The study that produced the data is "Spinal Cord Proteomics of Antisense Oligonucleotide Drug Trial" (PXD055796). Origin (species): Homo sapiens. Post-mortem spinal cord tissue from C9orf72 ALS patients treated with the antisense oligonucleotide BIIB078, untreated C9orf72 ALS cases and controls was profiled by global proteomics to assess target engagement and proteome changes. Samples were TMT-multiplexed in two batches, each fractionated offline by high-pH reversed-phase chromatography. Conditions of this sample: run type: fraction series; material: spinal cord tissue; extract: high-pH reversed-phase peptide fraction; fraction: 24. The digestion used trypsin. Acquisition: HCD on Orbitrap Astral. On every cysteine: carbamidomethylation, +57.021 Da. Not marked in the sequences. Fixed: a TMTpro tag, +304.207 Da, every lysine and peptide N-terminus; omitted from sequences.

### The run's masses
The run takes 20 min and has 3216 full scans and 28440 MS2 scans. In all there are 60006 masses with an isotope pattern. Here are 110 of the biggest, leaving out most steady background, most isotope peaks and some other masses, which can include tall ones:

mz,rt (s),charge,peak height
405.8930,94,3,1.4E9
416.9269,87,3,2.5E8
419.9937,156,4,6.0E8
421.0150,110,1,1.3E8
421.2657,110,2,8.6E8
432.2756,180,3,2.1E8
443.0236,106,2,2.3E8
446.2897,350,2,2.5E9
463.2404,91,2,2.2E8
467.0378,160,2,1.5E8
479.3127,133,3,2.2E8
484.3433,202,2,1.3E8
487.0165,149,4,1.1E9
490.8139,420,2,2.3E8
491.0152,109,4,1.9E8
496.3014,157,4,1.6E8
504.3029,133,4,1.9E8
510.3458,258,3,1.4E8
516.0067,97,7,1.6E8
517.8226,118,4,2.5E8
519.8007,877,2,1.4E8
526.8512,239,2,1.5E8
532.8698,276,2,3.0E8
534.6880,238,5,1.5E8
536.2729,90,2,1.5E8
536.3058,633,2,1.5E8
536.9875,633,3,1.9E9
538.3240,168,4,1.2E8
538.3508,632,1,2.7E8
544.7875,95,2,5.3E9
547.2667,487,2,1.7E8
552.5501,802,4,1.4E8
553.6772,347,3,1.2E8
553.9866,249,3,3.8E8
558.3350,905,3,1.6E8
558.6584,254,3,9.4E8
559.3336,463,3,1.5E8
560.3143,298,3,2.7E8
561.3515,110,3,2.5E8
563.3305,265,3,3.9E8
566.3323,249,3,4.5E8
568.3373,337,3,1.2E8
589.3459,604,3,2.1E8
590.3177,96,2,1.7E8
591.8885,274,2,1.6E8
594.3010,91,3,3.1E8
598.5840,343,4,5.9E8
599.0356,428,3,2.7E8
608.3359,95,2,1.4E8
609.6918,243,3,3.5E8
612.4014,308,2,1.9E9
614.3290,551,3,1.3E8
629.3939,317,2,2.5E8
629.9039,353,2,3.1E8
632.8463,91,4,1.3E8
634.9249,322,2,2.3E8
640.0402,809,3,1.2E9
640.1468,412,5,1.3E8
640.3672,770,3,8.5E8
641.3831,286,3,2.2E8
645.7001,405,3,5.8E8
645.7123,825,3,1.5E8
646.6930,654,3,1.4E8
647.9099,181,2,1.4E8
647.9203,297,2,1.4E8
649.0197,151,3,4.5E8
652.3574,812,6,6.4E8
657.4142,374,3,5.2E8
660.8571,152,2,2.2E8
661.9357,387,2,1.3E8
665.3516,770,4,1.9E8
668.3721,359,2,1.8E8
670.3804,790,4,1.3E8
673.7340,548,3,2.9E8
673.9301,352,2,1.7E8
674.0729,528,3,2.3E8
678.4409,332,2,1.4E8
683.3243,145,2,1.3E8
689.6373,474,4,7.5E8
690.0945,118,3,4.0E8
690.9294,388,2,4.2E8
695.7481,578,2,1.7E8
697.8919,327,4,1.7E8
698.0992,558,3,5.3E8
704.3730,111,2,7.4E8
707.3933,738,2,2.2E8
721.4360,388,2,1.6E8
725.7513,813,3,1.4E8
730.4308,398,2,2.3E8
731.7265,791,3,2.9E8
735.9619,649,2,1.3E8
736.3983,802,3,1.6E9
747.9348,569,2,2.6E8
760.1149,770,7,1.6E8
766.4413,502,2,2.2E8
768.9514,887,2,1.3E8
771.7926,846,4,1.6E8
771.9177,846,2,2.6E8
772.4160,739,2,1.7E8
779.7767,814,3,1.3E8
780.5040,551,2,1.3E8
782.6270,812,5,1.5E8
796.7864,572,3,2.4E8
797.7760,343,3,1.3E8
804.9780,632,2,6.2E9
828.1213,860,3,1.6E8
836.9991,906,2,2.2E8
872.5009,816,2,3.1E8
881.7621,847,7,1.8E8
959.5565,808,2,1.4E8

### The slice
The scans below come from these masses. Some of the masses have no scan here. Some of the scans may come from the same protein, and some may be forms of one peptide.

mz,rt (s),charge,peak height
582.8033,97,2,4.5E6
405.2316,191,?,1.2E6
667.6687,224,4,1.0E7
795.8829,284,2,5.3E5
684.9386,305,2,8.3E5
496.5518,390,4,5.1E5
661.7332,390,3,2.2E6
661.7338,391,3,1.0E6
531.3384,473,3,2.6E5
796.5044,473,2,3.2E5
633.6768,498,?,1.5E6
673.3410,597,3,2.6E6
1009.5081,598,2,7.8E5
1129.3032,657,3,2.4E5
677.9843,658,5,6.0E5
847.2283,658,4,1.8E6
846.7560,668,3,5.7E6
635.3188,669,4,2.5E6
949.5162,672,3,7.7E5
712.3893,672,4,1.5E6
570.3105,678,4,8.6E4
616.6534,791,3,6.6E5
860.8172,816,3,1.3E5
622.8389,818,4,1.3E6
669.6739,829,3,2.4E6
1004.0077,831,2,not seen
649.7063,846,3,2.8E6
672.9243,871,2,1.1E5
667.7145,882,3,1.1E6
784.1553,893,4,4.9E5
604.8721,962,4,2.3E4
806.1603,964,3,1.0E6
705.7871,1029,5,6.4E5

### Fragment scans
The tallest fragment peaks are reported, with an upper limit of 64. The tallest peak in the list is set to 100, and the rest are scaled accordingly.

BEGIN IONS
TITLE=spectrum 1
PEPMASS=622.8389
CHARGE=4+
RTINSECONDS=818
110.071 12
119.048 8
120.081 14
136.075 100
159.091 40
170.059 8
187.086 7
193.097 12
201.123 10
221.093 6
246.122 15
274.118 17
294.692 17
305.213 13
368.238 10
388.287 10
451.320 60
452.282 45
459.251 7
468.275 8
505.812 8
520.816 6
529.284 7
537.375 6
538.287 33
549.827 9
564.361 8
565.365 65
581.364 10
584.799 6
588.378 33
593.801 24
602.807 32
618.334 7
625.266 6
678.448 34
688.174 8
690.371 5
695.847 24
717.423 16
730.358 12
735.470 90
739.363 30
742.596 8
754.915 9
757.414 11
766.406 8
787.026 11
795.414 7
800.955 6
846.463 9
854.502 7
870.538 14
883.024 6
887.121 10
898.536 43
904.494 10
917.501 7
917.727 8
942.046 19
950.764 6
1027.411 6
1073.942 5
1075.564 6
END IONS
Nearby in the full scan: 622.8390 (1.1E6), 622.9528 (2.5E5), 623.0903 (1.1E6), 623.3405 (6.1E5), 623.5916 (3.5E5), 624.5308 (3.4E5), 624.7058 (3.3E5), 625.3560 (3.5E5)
Assignments: 451.320 -> y1 +K; 588.378 -> y2 +H; 294.692 -> y2++; 717.423 -> y3 +E; 846.463 -> y4 +E; 917.501 -> y5 +A; 459.251 -> y5++; 1075.564 -> y7 +GT; 538.287 -> y7++; 602.807 -> y8++ +E; 695.847 -> y9++ +W; 739.363 -> y10++ +S; 452.282 -> b1 +F; 565.365 -> b2 +L; 678.448 -> b3 +L; 735.470 -> b4 +G; 898.536 -> b5 +Y; 529.284 -> y7-H2O++; 593.801 -> y8-H2O++; 730.358 -> y10-H2O++; 537.375 -> a2; 870.538 -> a5; 618.334 -> precursor-H2O++++; 193.097 -> int(GY-CO); 201.123 -> int(LS); 221.093 -> int(GY); 246.122 -> int(SW-CO); 274.118 -> int(SW); 110.071 -> imm H; 120.081 -> imm F; 136.075 -> imm Y; 159.091 -> imm W; 305.213 -> tag ion
Likeliest peptide: FLLGYLSWEGTAEEHK (99%)

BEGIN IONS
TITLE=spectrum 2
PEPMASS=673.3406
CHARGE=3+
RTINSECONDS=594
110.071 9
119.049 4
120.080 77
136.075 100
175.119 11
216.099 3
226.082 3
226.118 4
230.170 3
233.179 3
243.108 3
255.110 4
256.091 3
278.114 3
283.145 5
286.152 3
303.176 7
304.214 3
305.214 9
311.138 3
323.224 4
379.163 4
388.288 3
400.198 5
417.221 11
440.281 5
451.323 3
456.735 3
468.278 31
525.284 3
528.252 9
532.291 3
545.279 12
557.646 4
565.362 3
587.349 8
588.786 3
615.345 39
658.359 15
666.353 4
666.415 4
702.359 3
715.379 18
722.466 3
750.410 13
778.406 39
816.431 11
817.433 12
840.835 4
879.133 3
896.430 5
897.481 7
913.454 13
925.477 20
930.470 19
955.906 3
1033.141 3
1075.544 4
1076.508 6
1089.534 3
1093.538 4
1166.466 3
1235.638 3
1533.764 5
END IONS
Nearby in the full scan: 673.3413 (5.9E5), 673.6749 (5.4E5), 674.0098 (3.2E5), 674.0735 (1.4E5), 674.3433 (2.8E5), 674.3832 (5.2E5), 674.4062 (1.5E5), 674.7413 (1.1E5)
Assignments: 175.119 -> y1 +R; 303.176 -> y2 +Q; 417.221 -> y3 +N; 545.279 -> y4 +Q; 658.359 -> y5 +L; 715.379 -> y6 +G; 816.431 -> y7 +T; 930.470 -> y8 +N; 1093.538 -> y9 +Y; 468.278 -> b1 +Y; 615.345 -> b2 +F; 778.406 -> b3 +Y; 925.477 -> b4 +F; 286.152 -> y2-NH3; 400.198 -> y3-NH3; 528.252 -> y4-NH3; 913.454 -> y8-NH3; 456.735 -> y8-H2O++; 1076.508 -> y9-NH3; 440.281 -> a1; 587.349 -> a2; 750.410 -> a3; 897.481 -> a4; 216.099 -> int(NT); 243.108 -> int(QN); 278.114 -> int(YN); 283.145 -> int(FY-CO); 311.138 -> int(FY); 379.163 -> int(YNT); 120.080 -> imm F; 136.075 -> imm Y; 305.214 -> tag ion
Likeliest peptide: YFYFYNTGLQNQR (99%)

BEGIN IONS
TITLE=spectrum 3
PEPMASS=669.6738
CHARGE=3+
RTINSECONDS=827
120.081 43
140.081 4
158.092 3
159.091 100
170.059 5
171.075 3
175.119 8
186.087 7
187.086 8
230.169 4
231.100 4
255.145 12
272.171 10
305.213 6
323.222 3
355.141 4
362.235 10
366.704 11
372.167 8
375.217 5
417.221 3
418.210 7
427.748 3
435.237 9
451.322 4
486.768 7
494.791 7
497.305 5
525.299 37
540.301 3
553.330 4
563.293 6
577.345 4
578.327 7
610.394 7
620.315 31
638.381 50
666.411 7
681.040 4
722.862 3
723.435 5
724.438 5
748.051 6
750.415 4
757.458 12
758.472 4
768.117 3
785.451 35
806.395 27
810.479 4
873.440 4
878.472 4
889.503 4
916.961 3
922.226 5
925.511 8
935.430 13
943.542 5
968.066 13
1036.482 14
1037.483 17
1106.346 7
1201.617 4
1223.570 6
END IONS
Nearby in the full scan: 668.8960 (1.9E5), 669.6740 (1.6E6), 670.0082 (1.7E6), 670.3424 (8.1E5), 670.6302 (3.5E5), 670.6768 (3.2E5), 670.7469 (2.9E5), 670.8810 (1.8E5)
Assignments: 175.119 -> y1 +R; 272.171 -> y2 +P; 435.237 -> y3 +Y; 563.293 -> y4 +Q; 620.315 -> y5 +G; 806.395 -> y6 +W; 935.430 -> y7 +E; 1036.482 -> y8 +T; 362.235 -> b1 +G; 525.299 -> b2 +Y; 638.381 -> b3 +L; 785.451 -> b4 +F; 1201.617 -> b7 +WTE; 158.092 -> y1-NH3; 255.145 -> y2-NH3; 417.221 -> y3-H2O; 418.210 -> y3-NH3; 497.305 -> a2; 610.394 -> a3; 757.458 -> a4; 186.087 -> int(GQ); 372.167 -> int(WGQ); 120.081 -> imm F; 159.091 -> imm W; 305.213 -> tag ion; 1037.483 -> y8 isotope
Likeliest peptide: GYLFWTEWGQYPR (99%)

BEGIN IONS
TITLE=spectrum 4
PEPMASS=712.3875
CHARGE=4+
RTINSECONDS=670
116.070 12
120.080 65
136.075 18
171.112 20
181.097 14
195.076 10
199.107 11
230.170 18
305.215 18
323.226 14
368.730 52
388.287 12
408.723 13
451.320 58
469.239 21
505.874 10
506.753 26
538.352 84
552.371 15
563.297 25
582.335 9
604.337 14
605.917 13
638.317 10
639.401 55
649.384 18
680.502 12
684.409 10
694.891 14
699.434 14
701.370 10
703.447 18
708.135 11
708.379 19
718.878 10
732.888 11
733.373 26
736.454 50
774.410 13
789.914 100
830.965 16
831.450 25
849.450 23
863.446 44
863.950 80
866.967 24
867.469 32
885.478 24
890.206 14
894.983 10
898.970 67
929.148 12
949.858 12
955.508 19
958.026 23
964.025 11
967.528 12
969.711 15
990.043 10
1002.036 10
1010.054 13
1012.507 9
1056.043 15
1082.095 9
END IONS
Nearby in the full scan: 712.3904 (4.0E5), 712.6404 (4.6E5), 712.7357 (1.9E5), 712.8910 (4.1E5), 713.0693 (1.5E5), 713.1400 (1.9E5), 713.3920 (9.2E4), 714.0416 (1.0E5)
Assignments: 451.320 -> y1 +K; 538.352 -> y2 +S; 639.401 -> y3 +T; 736.454 -> y4 +P; 368.730 -> y4++; 638.317 -> b3 +DM[Oxidation]A; 733.373 -> b10++; 789.914 -> b11++ +I; 863.446 -> b12++ +F; 898.970 -> b13++ +A; 955.508 -> b14++ +L; 1056.043 -> b16++ +SN; 708.135 -> precursor-NH3++++; 171.112 -> int(PT-CO); 181.097 -> int(PT-H2O); 199.107 -> int(PT); 120.080 -> imm F; 305.215 -> tag ion; 863.950 -> b12++ isotope
Likeliest peptide: DM[Oxidation]AAFNERPIIFALSNPTSK (99%)

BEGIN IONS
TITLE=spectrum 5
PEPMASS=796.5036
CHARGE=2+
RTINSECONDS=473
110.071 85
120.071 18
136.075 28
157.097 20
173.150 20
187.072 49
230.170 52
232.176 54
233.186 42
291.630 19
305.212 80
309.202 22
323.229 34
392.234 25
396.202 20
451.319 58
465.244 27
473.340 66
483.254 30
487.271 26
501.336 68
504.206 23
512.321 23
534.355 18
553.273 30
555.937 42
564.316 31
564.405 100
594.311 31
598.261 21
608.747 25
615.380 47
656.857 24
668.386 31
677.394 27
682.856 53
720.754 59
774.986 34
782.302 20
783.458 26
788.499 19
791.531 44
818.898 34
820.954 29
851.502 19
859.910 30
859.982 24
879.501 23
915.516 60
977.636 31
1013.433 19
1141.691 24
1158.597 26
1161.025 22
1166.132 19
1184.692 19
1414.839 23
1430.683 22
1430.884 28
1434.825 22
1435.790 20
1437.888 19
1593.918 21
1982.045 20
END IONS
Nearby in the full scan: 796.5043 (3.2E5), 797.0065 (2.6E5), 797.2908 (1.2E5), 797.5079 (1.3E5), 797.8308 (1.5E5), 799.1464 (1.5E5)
Assignments: 451.319 -> y1 +K; 564.405 -> y2 +L; 791.531 -> y4 +NI; 977.636 -> y6 +SV; 501.336 -> b2 +PV; 615.380 -> b3 +N; 915.516 -> b6 +SVN; 1141.691 -> b8 +IL; 473.340 -> a2; 305.212 -> tag ion
Likeliest peptide: PVNSVNILK (99%)

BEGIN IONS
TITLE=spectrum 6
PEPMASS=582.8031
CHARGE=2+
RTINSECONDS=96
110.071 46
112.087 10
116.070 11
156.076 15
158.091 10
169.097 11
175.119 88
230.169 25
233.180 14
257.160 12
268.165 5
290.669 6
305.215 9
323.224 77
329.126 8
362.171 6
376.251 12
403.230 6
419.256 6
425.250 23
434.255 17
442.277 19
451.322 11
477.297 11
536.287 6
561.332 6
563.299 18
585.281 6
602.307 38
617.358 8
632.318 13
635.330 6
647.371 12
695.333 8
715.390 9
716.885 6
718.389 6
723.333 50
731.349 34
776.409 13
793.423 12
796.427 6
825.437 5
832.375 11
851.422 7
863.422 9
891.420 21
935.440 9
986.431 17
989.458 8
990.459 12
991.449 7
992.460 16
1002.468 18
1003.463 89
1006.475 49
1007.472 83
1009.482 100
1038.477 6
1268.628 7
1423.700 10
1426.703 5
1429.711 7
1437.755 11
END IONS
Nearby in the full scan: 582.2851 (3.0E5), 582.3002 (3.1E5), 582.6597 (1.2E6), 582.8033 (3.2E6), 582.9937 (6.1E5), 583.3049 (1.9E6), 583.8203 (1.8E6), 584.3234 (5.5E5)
Assignments: 175.119 -> y1 +R; 442.277 -> y4 +PAV; 602.307 -> y5 +C; 731.349 -> y6 +E; 434.255 -> b1 +E; 563.299 -> b2 +E; 723.333 -> b3 +C; 891.420 -> b5 +PA; 158.091 -> y1-NH3; 257.160 -> y2-NH3; 425.250 -> y4-NH3; 585.281 -> y5-NH3; 695.333 -> a3; 863.422 -> a5; 268.165 -> int(PAV); 329.126 -> int(CPA); 112.087 -> imm R-NH3; 305.215 -> tag ion
Likeliest peptide: EECPAVR (99%)

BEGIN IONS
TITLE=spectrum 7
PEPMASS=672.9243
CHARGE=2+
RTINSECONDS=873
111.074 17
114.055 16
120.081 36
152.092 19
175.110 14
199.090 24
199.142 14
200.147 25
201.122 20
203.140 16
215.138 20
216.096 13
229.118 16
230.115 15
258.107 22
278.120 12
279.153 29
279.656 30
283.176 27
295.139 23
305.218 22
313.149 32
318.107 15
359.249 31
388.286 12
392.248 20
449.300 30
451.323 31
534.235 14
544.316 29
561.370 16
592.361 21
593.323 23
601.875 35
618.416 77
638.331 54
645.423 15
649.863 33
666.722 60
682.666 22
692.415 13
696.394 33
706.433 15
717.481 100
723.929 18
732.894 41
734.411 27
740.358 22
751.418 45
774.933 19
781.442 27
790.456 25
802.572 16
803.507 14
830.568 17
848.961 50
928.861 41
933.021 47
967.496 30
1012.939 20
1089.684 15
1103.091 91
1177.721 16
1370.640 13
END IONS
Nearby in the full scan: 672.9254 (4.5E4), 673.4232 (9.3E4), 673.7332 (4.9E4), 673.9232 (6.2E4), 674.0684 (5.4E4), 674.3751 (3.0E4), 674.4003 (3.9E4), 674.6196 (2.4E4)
Assignments: 203.140 -> y2 +LA; 392.248 -> b1 +S; 618.416 -> b3 +LL; 717.481 -> b4 +V; 830.568 -> b5 +I; 802.572 -> a5
Likeliest peptide: SLLVIPNTLA (50%)

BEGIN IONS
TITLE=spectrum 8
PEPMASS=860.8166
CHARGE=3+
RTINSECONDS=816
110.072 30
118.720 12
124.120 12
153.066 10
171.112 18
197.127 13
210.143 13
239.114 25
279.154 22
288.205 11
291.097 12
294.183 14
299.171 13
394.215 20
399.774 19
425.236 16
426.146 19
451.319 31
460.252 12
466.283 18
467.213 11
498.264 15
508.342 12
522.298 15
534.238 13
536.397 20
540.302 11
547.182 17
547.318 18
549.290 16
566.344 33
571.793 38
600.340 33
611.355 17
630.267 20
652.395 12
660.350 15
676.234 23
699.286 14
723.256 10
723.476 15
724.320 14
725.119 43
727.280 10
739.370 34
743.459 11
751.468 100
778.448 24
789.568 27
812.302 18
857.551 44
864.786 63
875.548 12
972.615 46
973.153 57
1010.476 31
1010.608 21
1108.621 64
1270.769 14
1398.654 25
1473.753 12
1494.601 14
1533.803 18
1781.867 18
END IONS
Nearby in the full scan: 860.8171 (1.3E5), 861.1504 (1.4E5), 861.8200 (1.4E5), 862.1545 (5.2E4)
Assignments: 451.319 -> y1 +K; 566.344 -> y2 +D; 875.548 -> y5 +PVI; 972.615 -> y6 +P; 652.395 -> b3 +FSL; 751.468 -> b4 +V; 1108.621 -> b7 +PME; 857.551 -> y5-H2O; 739.370 -> b10-H2O++; 723.476 -> a4; 294.183 -> int(PPV); 425.236 -> int(PVID); 110.072 -> imm H
Likeliest peptide: FSLVPMEHYSLPPVIDK (90%)

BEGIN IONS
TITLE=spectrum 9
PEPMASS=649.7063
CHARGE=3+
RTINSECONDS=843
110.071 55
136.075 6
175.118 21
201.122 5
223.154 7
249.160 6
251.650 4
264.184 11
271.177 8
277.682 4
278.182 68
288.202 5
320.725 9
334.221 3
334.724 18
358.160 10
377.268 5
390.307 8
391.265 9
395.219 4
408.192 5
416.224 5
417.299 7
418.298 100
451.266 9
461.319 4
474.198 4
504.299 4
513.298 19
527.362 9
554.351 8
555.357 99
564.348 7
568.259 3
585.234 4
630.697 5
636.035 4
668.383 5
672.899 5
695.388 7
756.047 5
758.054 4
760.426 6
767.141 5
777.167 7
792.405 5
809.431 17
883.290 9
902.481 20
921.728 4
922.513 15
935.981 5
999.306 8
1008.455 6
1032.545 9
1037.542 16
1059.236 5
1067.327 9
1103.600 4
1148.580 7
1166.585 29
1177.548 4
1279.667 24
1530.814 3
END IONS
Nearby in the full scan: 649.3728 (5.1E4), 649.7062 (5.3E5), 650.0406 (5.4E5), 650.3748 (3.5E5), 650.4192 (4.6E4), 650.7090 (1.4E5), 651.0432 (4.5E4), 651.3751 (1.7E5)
Assignments: 175.118 -> y1 +R; 288.202 -> y2 +I; 451.266 -> y3 +Y; 564.348 -> y4 +L; 695.388 -> y5 +M; 809.431 -> y6 +N; 922.513 -> y7 +L; 1037.542 -> y8 +D; 1166.585 -> y9 +E; 1279.667 -> y10 +L; 418.298 -> b1 +L; 555.357 -> b2 +H; 278.182 -> b2++; 334.724 -> b3++ +I; 391.265 -> b4++ +L; 513.298 -> b6++ +ED; 271.177 -> y2-NH3; 792.405 -> y6-NH3; 1148.580 -> y9-H2O; 504.299 -> b6-H2O++; 527.362 -> a2; 358.160 -> int(LED); 408.192 -> int(MLY); 474.198 -> int(DLNM); 110.071 -> imm H; 136.075 -> imm Y
Likeliest peptide: LHILEDLNMLYIR (99%)

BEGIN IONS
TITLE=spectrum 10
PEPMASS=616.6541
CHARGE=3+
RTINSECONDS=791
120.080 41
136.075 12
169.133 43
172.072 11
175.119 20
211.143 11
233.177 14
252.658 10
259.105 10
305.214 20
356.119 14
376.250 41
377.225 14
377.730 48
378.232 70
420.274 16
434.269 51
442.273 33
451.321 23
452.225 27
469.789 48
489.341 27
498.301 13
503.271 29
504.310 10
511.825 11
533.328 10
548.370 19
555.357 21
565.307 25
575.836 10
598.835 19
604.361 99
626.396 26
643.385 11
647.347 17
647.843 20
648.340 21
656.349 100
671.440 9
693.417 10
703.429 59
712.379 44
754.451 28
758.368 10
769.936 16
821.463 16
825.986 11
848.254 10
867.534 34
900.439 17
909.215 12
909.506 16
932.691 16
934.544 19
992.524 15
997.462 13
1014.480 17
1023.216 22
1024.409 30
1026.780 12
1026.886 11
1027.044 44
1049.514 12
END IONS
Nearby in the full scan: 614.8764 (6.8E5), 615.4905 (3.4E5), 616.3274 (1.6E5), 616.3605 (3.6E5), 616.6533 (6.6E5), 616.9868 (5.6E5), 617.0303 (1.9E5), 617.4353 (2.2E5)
Assignments: 175.119 -> y1 +R; 452.225 -> y3 +NY; 565.307 -> y4 +L; 712.379 -> y5 +F; 900.439 -> y7 +GM; 1014.480 -> y8 +N; 376.250 -> b1 +A; 489.341 -> b2 +I; 604.361 -> b3 +D; 703.429 -> b4 +V; 997.462 -> y8-NH3; 120.080 -> imm F; 136.075 -> imm Y; 305.214 -> tag ion
Likeliest peptide: AIDVMNGMFLNYR (99%)

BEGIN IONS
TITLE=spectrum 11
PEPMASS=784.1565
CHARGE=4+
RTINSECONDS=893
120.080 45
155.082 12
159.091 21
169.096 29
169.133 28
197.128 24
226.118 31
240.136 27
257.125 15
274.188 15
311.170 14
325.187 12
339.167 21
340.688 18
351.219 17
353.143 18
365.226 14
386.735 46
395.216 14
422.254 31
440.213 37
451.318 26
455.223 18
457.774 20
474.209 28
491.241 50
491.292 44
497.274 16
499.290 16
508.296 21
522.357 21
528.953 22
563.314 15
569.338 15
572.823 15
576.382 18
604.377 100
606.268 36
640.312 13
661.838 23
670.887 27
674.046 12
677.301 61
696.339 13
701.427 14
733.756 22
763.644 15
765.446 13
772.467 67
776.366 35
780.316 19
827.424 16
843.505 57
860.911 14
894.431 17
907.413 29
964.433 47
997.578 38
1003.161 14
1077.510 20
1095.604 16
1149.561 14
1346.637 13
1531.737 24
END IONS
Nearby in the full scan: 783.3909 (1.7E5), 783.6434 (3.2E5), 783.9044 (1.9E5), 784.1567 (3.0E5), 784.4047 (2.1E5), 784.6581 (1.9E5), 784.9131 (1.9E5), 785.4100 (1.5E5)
Assignments: 274.188 -> y2 +VR; 491.241 -> y4 +CG; 606.268 -> y5 +D; 677.301 -> y6 +A; 776.366 -> y7 +V; 907.413 -> y8 +M; 964.433 -> y9 +G; 1077.510 -> y10 +L; 1531.737 -> y16; 491.292 -> b1 +W; 604.377 -> b2 +L; 701.427 -> b3 +P; 772.467 -> b4 +A; 843.505 -> b5 +A; 474.209 -> y4-NH3; 1346.637 -> y14-NH3; 997.578 -> b7-H2O; 576.382 -> a2; 169.096 -> int(PA); 169.133 -> int(PV-CO); 197.128 -> int(PV); 240.136 -> int(PAA); 311.170 -> int(PAAA); 325.187 -> int(PVQ); 440.213 -> int(PVQD); 455.223 -> int(PASGAA); 120.080 -> imm F; 159.091 -> imm W
Likeliest peptide: WLPAAATFPVQDPASGAALGMVADCGVR as its M+1 isotope (99%)

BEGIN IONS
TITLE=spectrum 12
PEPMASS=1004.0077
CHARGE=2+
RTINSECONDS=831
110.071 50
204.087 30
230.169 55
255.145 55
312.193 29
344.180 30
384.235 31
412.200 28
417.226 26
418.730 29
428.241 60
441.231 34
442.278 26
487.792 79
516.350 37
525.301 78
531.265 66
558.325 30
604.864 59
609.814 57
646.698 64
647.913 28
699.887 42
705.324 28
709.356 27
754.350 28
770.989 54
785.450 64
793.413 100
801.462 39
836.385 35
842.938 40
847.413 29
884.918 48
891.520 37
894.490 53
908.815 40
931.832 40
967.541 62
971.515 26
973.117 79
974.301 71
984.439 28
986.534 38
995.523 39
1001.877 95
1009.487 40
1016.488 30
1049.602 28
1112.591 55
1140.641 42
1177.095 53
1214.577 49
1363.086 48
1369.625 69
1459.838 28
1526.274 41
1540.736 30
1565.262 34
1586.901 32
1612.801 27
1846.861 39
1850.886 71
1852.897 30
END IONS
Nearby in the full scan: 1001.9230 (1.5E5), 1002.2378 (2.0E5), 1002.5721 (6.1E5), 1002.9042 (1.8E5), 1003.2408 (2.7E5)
Assignments: 1369.625 -> y10; 525.301 -> b2 +GY; 785.450 -> b4 +LF; 971.515 -> b5 +W; 255.145 -> y2-NH3; 417.226 -> y3-H2O
Likeliest peptide: GYLFWTEWGQYPR (90%)

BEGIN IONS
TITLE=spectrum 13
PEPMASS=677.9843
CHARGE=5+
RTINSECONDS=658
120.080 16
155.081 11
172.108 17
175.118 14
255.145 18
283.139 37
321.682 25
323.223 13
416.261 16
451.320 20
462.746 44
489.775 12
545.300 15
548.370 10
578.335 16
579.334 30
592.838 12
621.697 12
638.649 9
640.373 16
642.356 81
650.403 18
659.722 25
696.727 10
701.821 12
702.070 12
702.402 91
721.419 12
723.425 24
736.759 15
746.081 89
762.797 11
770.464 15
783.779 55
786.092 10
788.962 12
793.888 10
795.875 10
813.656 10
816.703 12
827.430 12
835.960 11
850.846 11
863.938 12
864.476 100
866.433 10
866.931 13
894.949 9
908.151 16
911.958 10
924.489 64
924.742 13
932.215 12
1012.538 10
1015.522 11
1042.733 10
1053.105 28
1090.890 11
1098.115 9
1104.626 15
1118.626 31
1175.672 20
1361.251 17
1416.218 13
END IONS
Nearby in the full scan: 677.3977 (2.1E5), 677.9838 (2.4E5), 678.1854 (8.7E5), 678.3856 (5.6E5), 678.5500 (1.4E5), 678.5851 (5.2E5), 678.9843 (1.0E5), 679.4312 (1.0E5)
Assignments: 175.118 -> y1 +R; 416.261 -> y4 +AVA; 545.300 -> y5 +E; 642.356 -> y6 +P; 321.682 -> y6++; 827.430 -> y8 +GQ; 924.489 -> y9 +P; 462.746 -> y9++; 621.697 -> b11+++; 1053.105 -> b13++ +LE; 702.402 -> b13+++; 1118.626 -> b14++ +M; 746.081 -> b14+++; 783.779 -> b15+++ +L; 155.081 -> int(PG); 283.139 -> int(PGQ)
Likeliest peptide: KVQQELSRPGMLEMLLPGQPEAVAR (90%)

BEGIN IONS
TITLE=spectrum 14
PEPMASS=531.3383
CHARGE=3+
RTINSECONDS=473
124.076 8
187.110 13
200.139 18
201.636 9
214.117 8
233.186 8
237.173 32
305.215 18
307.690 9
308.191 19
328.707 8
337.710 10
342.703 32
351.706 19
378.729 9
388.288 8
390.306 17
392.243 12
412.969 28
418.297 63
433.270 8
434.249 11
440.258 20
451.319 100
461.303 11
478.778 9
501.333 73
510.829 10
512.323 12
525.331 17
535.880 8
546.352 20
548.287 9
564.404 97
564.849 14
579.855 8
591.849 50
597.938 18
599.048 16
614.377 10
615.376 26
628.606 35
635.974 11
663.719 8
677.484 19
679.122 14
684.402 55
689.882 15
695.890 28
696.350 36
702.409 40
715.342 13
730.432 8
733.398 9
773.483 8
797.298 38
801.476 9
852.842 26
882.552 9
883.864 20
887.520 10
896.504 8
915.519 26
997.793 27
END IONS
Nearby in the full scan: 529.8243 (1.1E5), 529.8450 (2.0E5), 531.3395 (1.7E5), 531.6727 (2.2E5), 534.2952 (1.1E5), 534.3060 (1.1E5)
Same neutral mass as scan 5, at another charge and at about the same time. Recurring here: scan 5's b2, b3, b6, y1 and y2.
Assignments: 451.319 -> y1 +K; 564.404 -> y2 +L; 677.484 -> y3 +I; 501.333 -> b2 +PV; 615.376 -> b3 +N; 702.409 -> b4 +S; 801.476 -> b5 +V; 915.519 -> b6 +N; 684.402 -> b4-H2O; 773.483 -> a5; 887.520 -> a6; 525.331 -> precursor-H2O+++; 305.215 -> tag ion
Likeliest peptide: PVNSVNILK (99%)

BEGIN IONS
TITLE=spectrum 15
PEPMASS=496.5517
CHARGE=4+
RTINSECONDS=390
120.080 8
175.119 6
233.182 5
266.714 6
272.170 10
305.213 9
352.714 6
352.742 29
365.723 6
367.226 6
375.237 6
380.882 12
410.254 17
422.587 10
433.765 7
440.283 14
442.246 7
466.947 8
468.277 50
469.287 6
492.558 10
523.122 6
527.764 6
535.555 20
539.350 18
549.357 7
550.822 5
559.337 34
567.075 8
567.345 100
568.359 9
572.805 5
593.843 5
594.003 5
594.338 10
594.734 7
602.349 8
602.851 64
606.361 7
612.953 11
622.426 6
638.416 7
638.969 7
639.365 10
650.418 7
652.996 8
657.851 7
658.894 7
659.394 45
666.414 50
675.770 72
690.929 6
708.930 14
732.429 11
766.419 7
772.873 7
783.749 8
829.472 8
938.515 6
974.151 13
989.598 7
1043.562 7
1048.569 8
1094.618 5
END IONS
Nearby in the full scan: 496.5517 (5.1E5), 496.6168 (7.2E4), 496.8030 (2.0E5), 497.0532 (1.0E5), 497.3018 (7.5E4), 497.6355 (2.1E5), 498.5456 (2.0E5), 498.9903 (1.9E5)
Assignments: 175.119 -> y1 +R; 272.170 -> y2 +P; 352.742 -> y3++ +K; 410.254 -> y4++ +D; 989.598 -> y6 +GL; 559.337 -> y7++ +Q; 602.851 -> y8++ +S; 659.394 -> y9++ +I; 708.930 -> y10++ +V; 468.277 -> b1 +Y; 567.345 -> b2 +V; 666.414 -> b3 +V; 550.822 -> y7-NH3++; 593.843 -> y8-H2O++; 594.338 -> y8-NH3++; 440.283 -> a1; 539.350 -> a2; 638.416 -> a3; 305.213 -> tag ion
Likeliest peptide: YVVISQGLDKPR (99%)

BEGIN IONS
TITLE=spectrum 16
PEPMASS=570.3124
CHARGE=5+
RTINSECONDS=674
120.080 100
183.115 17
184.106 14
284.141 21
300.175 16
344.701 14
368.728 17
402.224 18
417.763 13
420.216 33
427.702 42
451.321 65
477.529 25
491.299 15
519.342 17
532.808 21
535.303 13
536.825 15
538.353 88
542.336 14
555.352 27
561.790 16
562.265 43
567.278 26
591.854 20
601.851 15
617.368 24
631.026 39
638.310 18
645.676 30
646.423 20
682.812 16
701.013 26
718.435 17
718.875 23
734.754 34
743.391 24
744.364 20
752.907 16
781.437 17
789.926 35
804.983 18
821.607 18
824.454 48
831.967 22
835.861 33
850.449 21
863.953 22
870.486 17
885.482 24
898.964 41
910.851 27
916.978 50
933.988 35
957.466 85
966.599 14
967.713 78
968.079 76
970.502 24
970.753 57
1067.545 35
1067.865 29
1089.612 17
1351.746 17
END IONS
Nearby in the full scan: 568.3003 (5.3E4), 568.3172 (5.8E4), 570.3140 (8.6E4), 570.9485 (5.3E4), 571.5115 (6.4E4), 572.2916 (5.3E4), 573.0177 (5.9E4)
Assignments: 451.321 -> y1 +K; 538.353 -> y2 +S; 368.728 -> y4++ +PT; 567.278 -> b2 +DM[Oxidation]; 638.310 -> b3 +A; 789.926 -> b11++; 898.964 -> b13++ +FA; 718.435 -> y4-H2O; 542.336 -> int(PIIFA); 120.080 -> imm F
Likeliest peptide: DM[Oxidation]AAFNERPIIFALSNPTSK as its M+1 isotope (70%)

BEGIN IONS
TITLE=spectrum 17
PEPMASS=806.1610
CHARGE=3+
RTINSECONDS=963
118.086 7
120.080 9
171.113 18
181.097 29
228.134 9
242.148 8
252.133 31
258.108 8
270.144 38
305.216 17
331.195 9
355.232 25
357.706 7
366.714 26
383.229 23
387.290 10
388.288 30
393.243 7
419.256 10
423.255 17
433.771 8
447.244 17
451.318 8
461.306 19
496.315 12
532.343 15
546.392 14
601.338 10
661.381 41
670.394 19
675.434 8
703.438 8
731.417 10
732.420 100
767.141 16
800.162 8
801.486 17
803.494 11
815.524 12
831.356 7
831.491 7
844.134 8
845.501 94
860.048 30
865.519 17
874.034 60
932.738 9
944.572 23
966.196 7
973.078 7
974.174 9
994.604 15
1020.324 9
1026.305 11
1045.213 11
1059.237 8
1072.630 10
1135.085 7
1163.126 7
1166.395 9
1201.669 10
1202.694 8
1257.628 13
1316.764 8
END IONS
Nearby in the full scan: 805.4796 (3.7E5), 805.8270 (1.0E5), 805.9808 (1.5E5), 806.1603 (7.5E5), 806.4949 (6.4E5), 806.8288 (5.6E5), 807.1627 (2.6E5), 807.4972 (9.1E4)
Assignments: 118.086 -> y1 +V; 419.256 -> b1 +N; 532.343 -> b2 +L; 661.381 -> b3 +E; 732.420 -> b4 +A; 845.501 -> b5 +I; 944.572 -> b6 +V; 1072.630 -> b7 +Q; 1201.669 -> b8 +E; 874.034 -> b10++ +IK; 973.078 -> b12++ +PT; 865.519 -> b10-NH3++; 800.162 -> precursor-H2O+++; 252.133 -> int(PTA-H2O); 270.144 -> int(PTA); 355.232 -> int(ALIG); 383.229 -> int(PTAL); 496.315 -> int(PTALI); 675.434 -> int(EIK); 803.494 -> int(QEIK); 305.216 -> tag ion
Likeliest peptide: NLEAIVQEIKPTALIGV (99%)

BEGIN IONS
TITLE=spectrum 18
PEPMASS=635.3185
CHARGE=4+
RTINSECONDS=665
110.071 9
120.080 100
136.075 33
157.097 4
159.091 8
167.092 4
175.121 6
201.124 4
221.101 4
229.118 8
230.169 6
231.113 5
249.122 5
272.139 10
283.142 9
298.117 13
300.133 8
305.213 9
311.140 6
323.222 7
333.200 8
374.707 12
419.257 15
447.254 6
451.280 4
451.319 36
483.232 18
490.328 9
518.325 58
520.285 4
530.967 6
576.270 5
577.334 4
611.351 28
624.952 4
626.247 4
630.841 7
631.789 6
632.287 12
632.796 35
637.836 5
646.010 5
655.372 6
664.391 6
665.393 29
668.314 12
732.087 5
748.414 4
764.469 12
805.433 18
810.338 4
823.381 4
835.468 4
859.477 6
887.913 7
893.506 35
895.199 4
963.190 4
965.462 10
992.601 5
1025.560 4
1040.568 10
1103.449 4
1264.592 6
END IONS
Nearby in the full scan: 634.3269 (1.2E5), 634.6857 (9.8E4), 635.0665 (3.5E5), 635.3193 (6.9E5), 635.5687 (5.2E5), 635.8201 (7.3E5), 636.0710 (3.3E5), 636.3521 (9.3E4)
Assignments: 451.319 -> y1 +K; 611.351 -> y2 +C; 748.414 -> y3 +H; 374.707 -> y3++; 805.433 -> y4 +G; 965.462 -> y5 +C; 483.232 -> y5++; 576.270 -> y6++ +W; 1264.592 -> y7 +P[Oxidation]; 632.796 -> y7++; 668.314 -> y8++ +A; 823.381 -> y10++ +FY; 887.913 -> y11++ +E; 419.257 -> b1 +N; 518.325 -> b2 +V; 665.393 -> b3 +F; 764.469 -> b4 +V; 893.506 -> b5 +E; 1040.568 -> b6 +F; 490.328 -> a2; 201.124 -> int(VE-CO); 229.118 -> int(VE); 272.139 -> int(P[Oxidation]W-CO); 283.142 -> int(FY-CO); 300.133 -> int(P[Oxidation]W); 311.140 -> int(FY); 110.071 -> imm H; 120.080 -> imm F; 136.075 -> imm Y; 159.091 -> imm W; 305.213 -> tag ion
Likeliest peptide: NVFVEFYAP[Oxidation]WCGHCK (90%)

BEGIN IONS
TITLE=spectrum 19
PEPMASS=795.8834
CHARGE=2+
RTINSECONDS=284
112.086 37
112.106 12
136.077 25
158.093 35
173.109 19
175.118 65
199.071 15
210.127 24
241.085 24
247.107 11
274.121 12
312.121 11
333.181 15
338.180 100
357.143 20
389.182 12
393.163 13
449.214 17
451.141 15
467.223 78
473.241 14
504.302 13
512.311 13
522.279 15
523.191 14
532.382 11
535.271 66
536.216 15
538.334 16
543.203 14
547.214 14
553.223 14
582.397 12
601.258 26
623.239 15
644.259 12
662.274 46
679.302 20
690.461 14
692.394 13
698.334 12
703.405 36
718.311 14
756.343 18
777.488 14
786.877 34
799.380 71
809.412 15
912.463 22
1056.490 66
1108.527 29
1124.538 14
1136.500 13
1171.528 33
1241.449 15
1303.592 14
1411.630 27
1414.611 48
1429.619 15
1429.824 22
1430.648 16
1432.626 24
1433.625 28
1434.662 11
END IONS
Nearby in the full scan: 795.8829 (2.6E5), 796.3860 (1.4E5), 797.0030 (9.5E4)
Assignments: 175.118 -> y1 +R; 338.180 -> y2 +Y; 467.223 -> y3 +E; 679.302 -> y5 +PD; 1056.490 -> y8 +YTI; 1171.528 -> y9 +D; 535.271 -> b2 +DD; 698.334 -> b3 +Y; 799.380 -> b4 +T; 912.463 -> b5 +I; 1124.538 -> b7 +PD; 158.093 -> y1-NH3; 449.214 -> y3-H2O; 662.274 -> y5-NH3; 786.877 -> precursor-H2O++; 112.086 -> imm R-NH3; 136.077 -> imm Y
Likeliest peptide: DDYTIPDEYR (99%)

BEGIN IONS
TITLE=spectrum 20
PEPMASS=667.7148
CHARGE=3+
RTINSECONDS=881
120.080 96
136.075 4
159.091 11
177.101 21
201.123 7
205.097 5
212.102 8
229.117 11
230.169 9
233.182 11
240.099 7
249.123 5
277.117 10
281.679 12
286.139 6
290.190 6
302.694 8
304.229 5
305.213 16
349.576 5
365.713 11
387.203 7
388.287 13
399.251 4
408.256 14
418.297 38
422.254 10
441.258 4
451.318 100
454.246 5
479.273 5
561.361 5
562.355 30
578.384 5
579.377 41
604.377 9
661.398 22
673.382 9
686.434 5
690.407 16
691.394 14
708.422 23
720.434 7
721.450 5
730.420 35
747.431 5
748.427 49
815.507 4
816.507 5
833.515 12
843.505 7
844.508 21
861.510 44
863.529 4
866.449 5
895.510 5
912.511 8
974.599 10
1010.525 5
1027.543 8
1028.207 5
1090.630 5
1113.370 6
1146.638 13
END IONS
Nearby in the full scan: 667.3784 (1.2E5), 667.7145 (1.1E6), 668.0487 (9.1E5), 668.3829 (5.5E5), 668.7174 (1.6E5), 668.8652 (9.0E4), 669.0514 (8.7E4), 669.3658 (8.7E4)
Assignments: 451.318 -> y1 +K; 579.377 -> y2 +Q; 290.190 -> y2++; 708.422 -> y3 +E; 912.511 -> y5 +GF; 1027.543 -> y6 +D; 418.297 -> b1 +L; 604.377 -> b2 +W; 661.398 -> b3 +G; 748.427 -> b4 +S; 861.510 -> b5 +L; 974.599 -> b6 +L; 1146.638 -> b8 +DG; 562.355 -> y2-NH3; 281.679 -> y2-NH3++; 690.407 -> y3-H2O; 691.394 -> y3-NH3; 730.420 -> b4-H2O; 843.505 -> b5-H2O; 720.434 -> a4; 833.515 -> a5; 177.101 -> int(GF-CO); 201.123 -> int(SL); 205.097 -> int(GF); 229.117 -> int(LD); 249.123 -> int(FE-CO); 277.117 -> int(FE); 286.139 -> int(LDG); 120.080 -> imm F; 159.091 -> imm W; 305.213 -> tag ion
Likeliest peptide: LWGSLLDGFEQK (99%)

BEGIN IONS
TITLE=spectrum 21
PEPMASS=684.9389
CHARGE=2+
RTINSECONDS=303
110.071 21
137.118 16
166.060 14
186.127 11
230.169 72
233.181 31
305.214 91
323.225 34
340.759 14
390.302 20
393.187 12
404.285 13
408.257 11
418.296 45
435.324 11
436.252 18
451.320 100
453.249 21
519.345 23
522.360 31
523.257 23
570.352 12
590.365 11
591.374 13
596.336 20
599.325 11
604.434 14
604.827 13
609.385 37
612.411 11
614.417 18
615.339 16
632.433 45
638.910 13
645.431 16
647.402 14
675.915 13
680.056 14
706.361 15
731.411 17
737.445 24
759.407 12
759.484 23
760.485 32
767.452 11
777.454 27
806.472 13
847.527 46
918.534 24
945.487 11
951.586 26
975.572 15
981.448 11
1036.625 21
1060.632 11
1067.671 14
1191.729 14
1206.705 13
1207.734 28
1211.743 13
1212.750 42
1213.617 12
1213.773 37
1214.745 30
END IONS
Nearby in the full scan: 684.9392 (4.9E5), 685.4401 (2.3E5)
Assignments: 451.320 -> y1 +K; 522.360 -> y2 +A; 609.385 -> y3 +S; 737.445 -> y4 +Q; 951.586 -> y6 +TL; 418.296 -> b1 +L; 519.345 -> b2 +T; 632.433 -> b3 +L; 760.485 -> b4 +Q; 847.527 -> b5 +S; 591.374 -> y3-H2O; 614.417 -> b3-H2O; 390.302 -> a1; 604.434 -> a3; 305.214 -> tag ion
Likeliest peptide: LTLQSAK (99%)

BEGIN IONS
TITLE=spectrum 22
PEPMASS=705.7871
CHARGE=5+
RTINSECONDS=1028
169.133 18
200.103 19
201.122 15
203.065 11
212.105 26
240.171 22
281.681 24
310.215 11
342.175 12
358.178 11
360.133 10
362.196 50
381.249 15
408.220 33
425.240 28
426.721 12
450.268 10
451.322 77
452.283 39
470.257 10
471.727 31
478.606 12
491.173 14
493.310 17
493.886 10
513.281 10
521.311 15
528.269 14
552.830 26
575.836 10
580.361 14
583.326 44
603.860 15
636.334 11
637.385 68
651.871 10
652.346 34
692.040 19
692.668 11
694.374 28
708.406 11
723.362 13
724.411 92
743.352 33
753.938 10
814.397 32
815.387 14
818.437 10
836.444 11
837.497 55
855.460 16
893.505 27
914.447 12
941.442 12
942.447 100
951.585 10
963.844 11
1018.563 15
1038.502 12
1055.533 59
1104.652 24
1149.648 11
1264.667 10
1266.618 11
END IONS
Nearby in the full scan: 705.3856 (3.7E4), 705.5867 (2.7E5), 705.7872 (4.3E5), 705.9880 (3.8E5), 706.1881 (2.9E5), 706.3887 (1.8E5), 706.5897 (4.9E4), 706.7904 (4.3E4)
Assignments: 451.322 -> y1 +K; 580.361 -> y2 +E; 637.385 -> y3 +G; 724.411 -> y4 +S; 837.497 -> y5 +L; 1104.652 -> y8 +PGI; 552.830 -> y8++; 452.283 -> b1 +F; 583.326 -> b2 +M; 743.352 -> b3 +C; 814.397 -> b4 +A; 942.447 -> b5 +Q; 1055.533 -> b6 +L; 1266.618 -> b8 +PN; 281.681 -> y2-H2O++; 651.871 -> y10-H2O++; 652.346 -> y10-NH3++; 708.406 -> y11-H2O++; 1038.502 -> b6-NH3; 914.447 -> a5; 200.103 -> int(AQ); 201.122 -> int(SI); 203.065 -> int(DS); 212.105 -> int(PN); 360.133 -> int(CAQ); 381.249 -> int(PGIL); 408.220 -> int(PNPV); 425.240 -> int(PVLD); 491.173 -> int(MCAQ); 636.334 -> int(PNPVLD)
Likeliest peptide: FMCAQLPNPVLDSISIIDTPGILSGEK as its M+1 isotope (99%)

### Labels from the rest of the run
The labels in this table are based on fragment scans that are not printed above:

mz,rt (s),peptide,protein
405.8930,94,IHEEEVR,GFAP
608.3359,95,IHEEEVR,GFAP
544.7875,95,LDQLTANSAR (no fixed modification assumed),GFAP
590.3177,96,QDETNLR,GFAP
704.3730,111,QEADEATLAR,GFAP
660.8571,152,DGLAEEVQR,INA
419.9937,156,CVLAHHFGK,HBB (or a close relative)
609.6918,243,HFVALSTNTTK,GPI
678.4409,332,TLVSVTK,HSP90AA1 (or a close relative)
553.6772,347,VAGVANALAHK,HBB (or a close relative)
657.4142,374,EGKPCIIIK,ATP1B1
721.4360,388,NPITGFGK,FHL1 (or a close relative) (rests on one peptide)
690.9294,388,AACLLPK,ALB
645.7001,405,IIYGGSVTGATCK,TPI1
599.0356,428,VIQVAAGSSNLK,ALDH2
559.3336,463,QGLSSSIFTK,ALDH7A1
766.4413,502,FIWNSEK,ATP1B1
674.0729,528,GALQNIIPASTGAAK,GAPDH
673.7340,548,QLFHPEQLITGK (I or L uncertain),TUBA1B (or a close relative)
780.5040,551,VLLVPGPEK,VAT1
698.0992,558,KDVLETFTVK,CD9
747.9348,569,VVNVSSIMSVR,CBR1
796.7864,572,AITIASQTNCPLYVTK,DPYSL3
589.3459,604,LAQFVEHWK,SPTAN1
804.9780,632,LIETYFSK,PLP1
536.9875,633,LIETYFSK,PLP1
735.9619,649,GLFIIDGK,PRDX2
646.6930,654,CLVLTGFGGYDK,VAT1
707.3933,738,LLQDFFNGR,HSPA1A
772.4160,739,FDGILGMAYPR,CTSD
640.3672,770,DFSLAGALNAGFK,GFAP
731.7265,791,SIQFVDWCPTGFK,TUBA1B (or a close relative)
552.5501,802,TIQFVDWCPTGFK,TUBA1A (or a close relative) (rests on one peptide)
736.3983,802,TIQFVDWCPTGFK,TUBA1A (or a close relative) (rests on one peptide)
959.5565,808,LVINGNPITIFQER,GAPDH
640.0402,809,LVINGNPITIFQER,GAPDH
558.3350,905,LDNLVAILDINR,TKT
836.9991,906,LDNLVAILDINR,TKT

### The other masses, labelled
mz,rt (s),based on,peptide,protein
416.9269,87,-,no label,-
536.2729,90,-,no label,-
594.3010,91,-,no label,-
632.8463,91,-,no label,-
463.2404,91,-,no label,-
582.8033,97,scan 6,EECPAVR,P4HB
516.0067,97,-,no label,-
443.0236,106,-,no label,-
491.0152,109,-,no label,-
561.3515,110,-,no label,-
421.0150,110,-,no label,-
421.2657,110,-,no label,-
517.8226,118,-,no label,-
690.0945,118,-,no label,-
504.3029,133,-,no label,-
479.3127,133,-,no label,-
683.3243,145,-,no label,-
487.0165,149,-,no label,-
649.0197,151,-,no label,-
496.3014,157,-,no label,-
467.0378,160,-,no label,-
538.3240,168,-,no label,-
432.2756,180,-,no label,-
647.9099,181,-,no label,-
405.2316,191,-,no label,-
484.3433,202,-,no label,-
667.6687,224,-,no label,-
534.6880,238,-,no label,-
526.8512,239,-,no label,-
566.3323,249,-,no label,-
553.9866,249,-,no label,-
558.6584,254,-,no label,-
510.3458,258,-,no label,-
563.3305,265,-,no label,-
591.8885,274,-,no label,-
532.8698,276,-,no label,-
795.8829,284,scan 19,DDYTIPDEYR,MATR3
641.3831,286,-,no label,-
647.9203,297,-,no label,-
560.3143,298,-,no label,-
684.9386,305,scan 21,LTLQSAK,NF2
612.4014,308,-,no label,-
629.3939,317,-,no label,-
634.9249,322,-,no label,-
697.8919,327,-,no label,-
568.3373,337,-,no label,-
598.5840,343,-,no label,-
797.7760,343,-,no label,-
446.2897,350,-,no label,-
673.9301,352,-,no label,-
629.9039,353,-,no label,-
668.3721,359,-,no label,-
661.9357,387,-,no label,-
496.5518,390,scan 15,YVVISQGLDKPR,LRP1
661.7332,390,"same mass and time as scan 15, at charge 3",YVVISQGLDKPR,LRP1
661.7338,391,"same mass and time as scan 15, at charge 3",YVVISQGLDKPR,LRP1
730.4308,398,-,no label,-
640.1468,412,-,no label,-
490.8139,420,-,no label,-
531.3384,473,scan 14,PVNSVNILK,TCP1
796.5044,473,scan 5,PVNSVNILK,TCP1
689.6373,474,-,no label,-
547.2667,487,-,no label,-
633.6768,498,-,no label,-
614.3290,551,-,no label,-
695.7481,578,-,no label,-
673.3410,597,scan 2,YFYFYNTGLQNQR,PREP
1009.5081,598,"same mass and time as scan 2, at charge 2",YFYFYNTGLQNQR,PREP
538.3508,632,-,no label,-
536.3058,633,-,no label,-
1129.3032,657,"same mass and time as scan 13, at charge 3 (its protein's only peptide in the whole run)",KVQQELSRPGMLEMLLPGQPEAVAR,GSS (rests on one peptide)
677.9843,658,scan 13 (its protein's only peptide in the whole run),KVQQELSRPGMLEMLLPGQPEAVAR,GSS (rests on one peptide)
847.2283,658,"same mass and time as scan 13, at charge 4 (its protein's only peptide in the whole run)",KVQQELSRPGMLEMLLPGQPEAVAR,GSS (rests on one peptide)
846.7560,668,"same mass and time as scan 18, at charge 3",NVFVEFYAP[Oxidation]WCGHCK,P4HB
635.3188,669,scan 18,NVFVEFYAP[Oxidation]WCGHCK,P4HB
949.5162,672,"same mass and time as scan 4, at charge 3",DM[Oxidation]AAFNERPIIFALSNPTSK,ME1
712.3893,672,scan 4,DM[Oxidation]AAFNERPIIFALSNPTSK,ME1
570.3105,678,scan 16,DM[Oxidation]AAFNERPIIFALSNPTSK as its M+1 isotope (uncertain),"ME1, if the peptide is right"
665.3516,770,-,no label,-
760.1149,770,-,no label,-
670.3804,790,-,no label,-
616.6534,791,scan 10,AIDVMNGMFLNYR,PABPC1L2A
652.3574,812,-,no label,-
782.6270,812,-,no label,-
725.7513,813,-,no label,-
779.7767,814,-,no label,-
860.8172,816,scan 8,FSLVPMEHYSLPPVIDK,VPS13C
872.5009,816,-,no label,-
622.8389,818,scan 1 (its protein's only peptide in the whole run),FLLGYLSWEGTAEEHK,TBC1D17 (rests on one peptide)
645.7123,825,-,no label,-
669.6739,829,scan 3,GYLFWTEWGQYPR,LRP1
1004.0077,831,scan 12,GYLFWTEWGQYPR,LRP1
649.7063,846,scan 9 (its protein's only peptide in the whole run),LHILEDLNMLYIR,RTKN (rests on one peptide)
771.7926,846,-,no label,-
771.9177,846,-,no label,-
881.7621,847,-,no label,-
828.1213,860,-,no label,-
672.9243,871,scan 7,SLLVIPNTLA (uncertain),"TCP1, if the peptide is right"
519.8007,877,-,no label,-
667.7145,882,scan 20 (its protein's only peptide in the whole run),LWGSLLDGFEQK,EMILIN3 (rests on one peptide)
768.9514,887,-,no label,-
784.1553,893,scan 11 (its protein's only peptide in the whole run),WLPAAATFPVQDPASGAALGMVADCGVR as its M+1 isotope,ALDH5A1 (rests on one peptide)
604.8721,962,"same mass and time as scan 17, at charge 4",NLEAIVQEIKPTALIGV,ME1
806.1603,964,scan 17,NLEAIVQEIKPTALIGV,ME1
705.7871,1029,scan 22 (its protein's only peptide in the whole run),FMCAQLPNPVLDSISIIDTPGILSGEK as its M+1 isotope,EHD1 (rests on one peptide)

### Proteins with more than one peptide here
- Scans 3, 12 and 15: 2 peptides of Prolow-density lipoprotein receptor-related protein 1 (LRP1, Q07954). These scans cover residues 2000-2011 and 2020-2032 of its 4544 residues.
- Scans 4 and 17: 2 peptides of NADP-dependent malic enzyme (ME1, P48163). These scans cover residues 363-379 and 393-412 of its 572 residues. Scan 16 may belong here too.
- Scans 6 and 18: 2 peptides of Protein disulfide-isomerase (P4HB, P07237). These scans cover residues 310-316 and 387-401 of its 508 residues.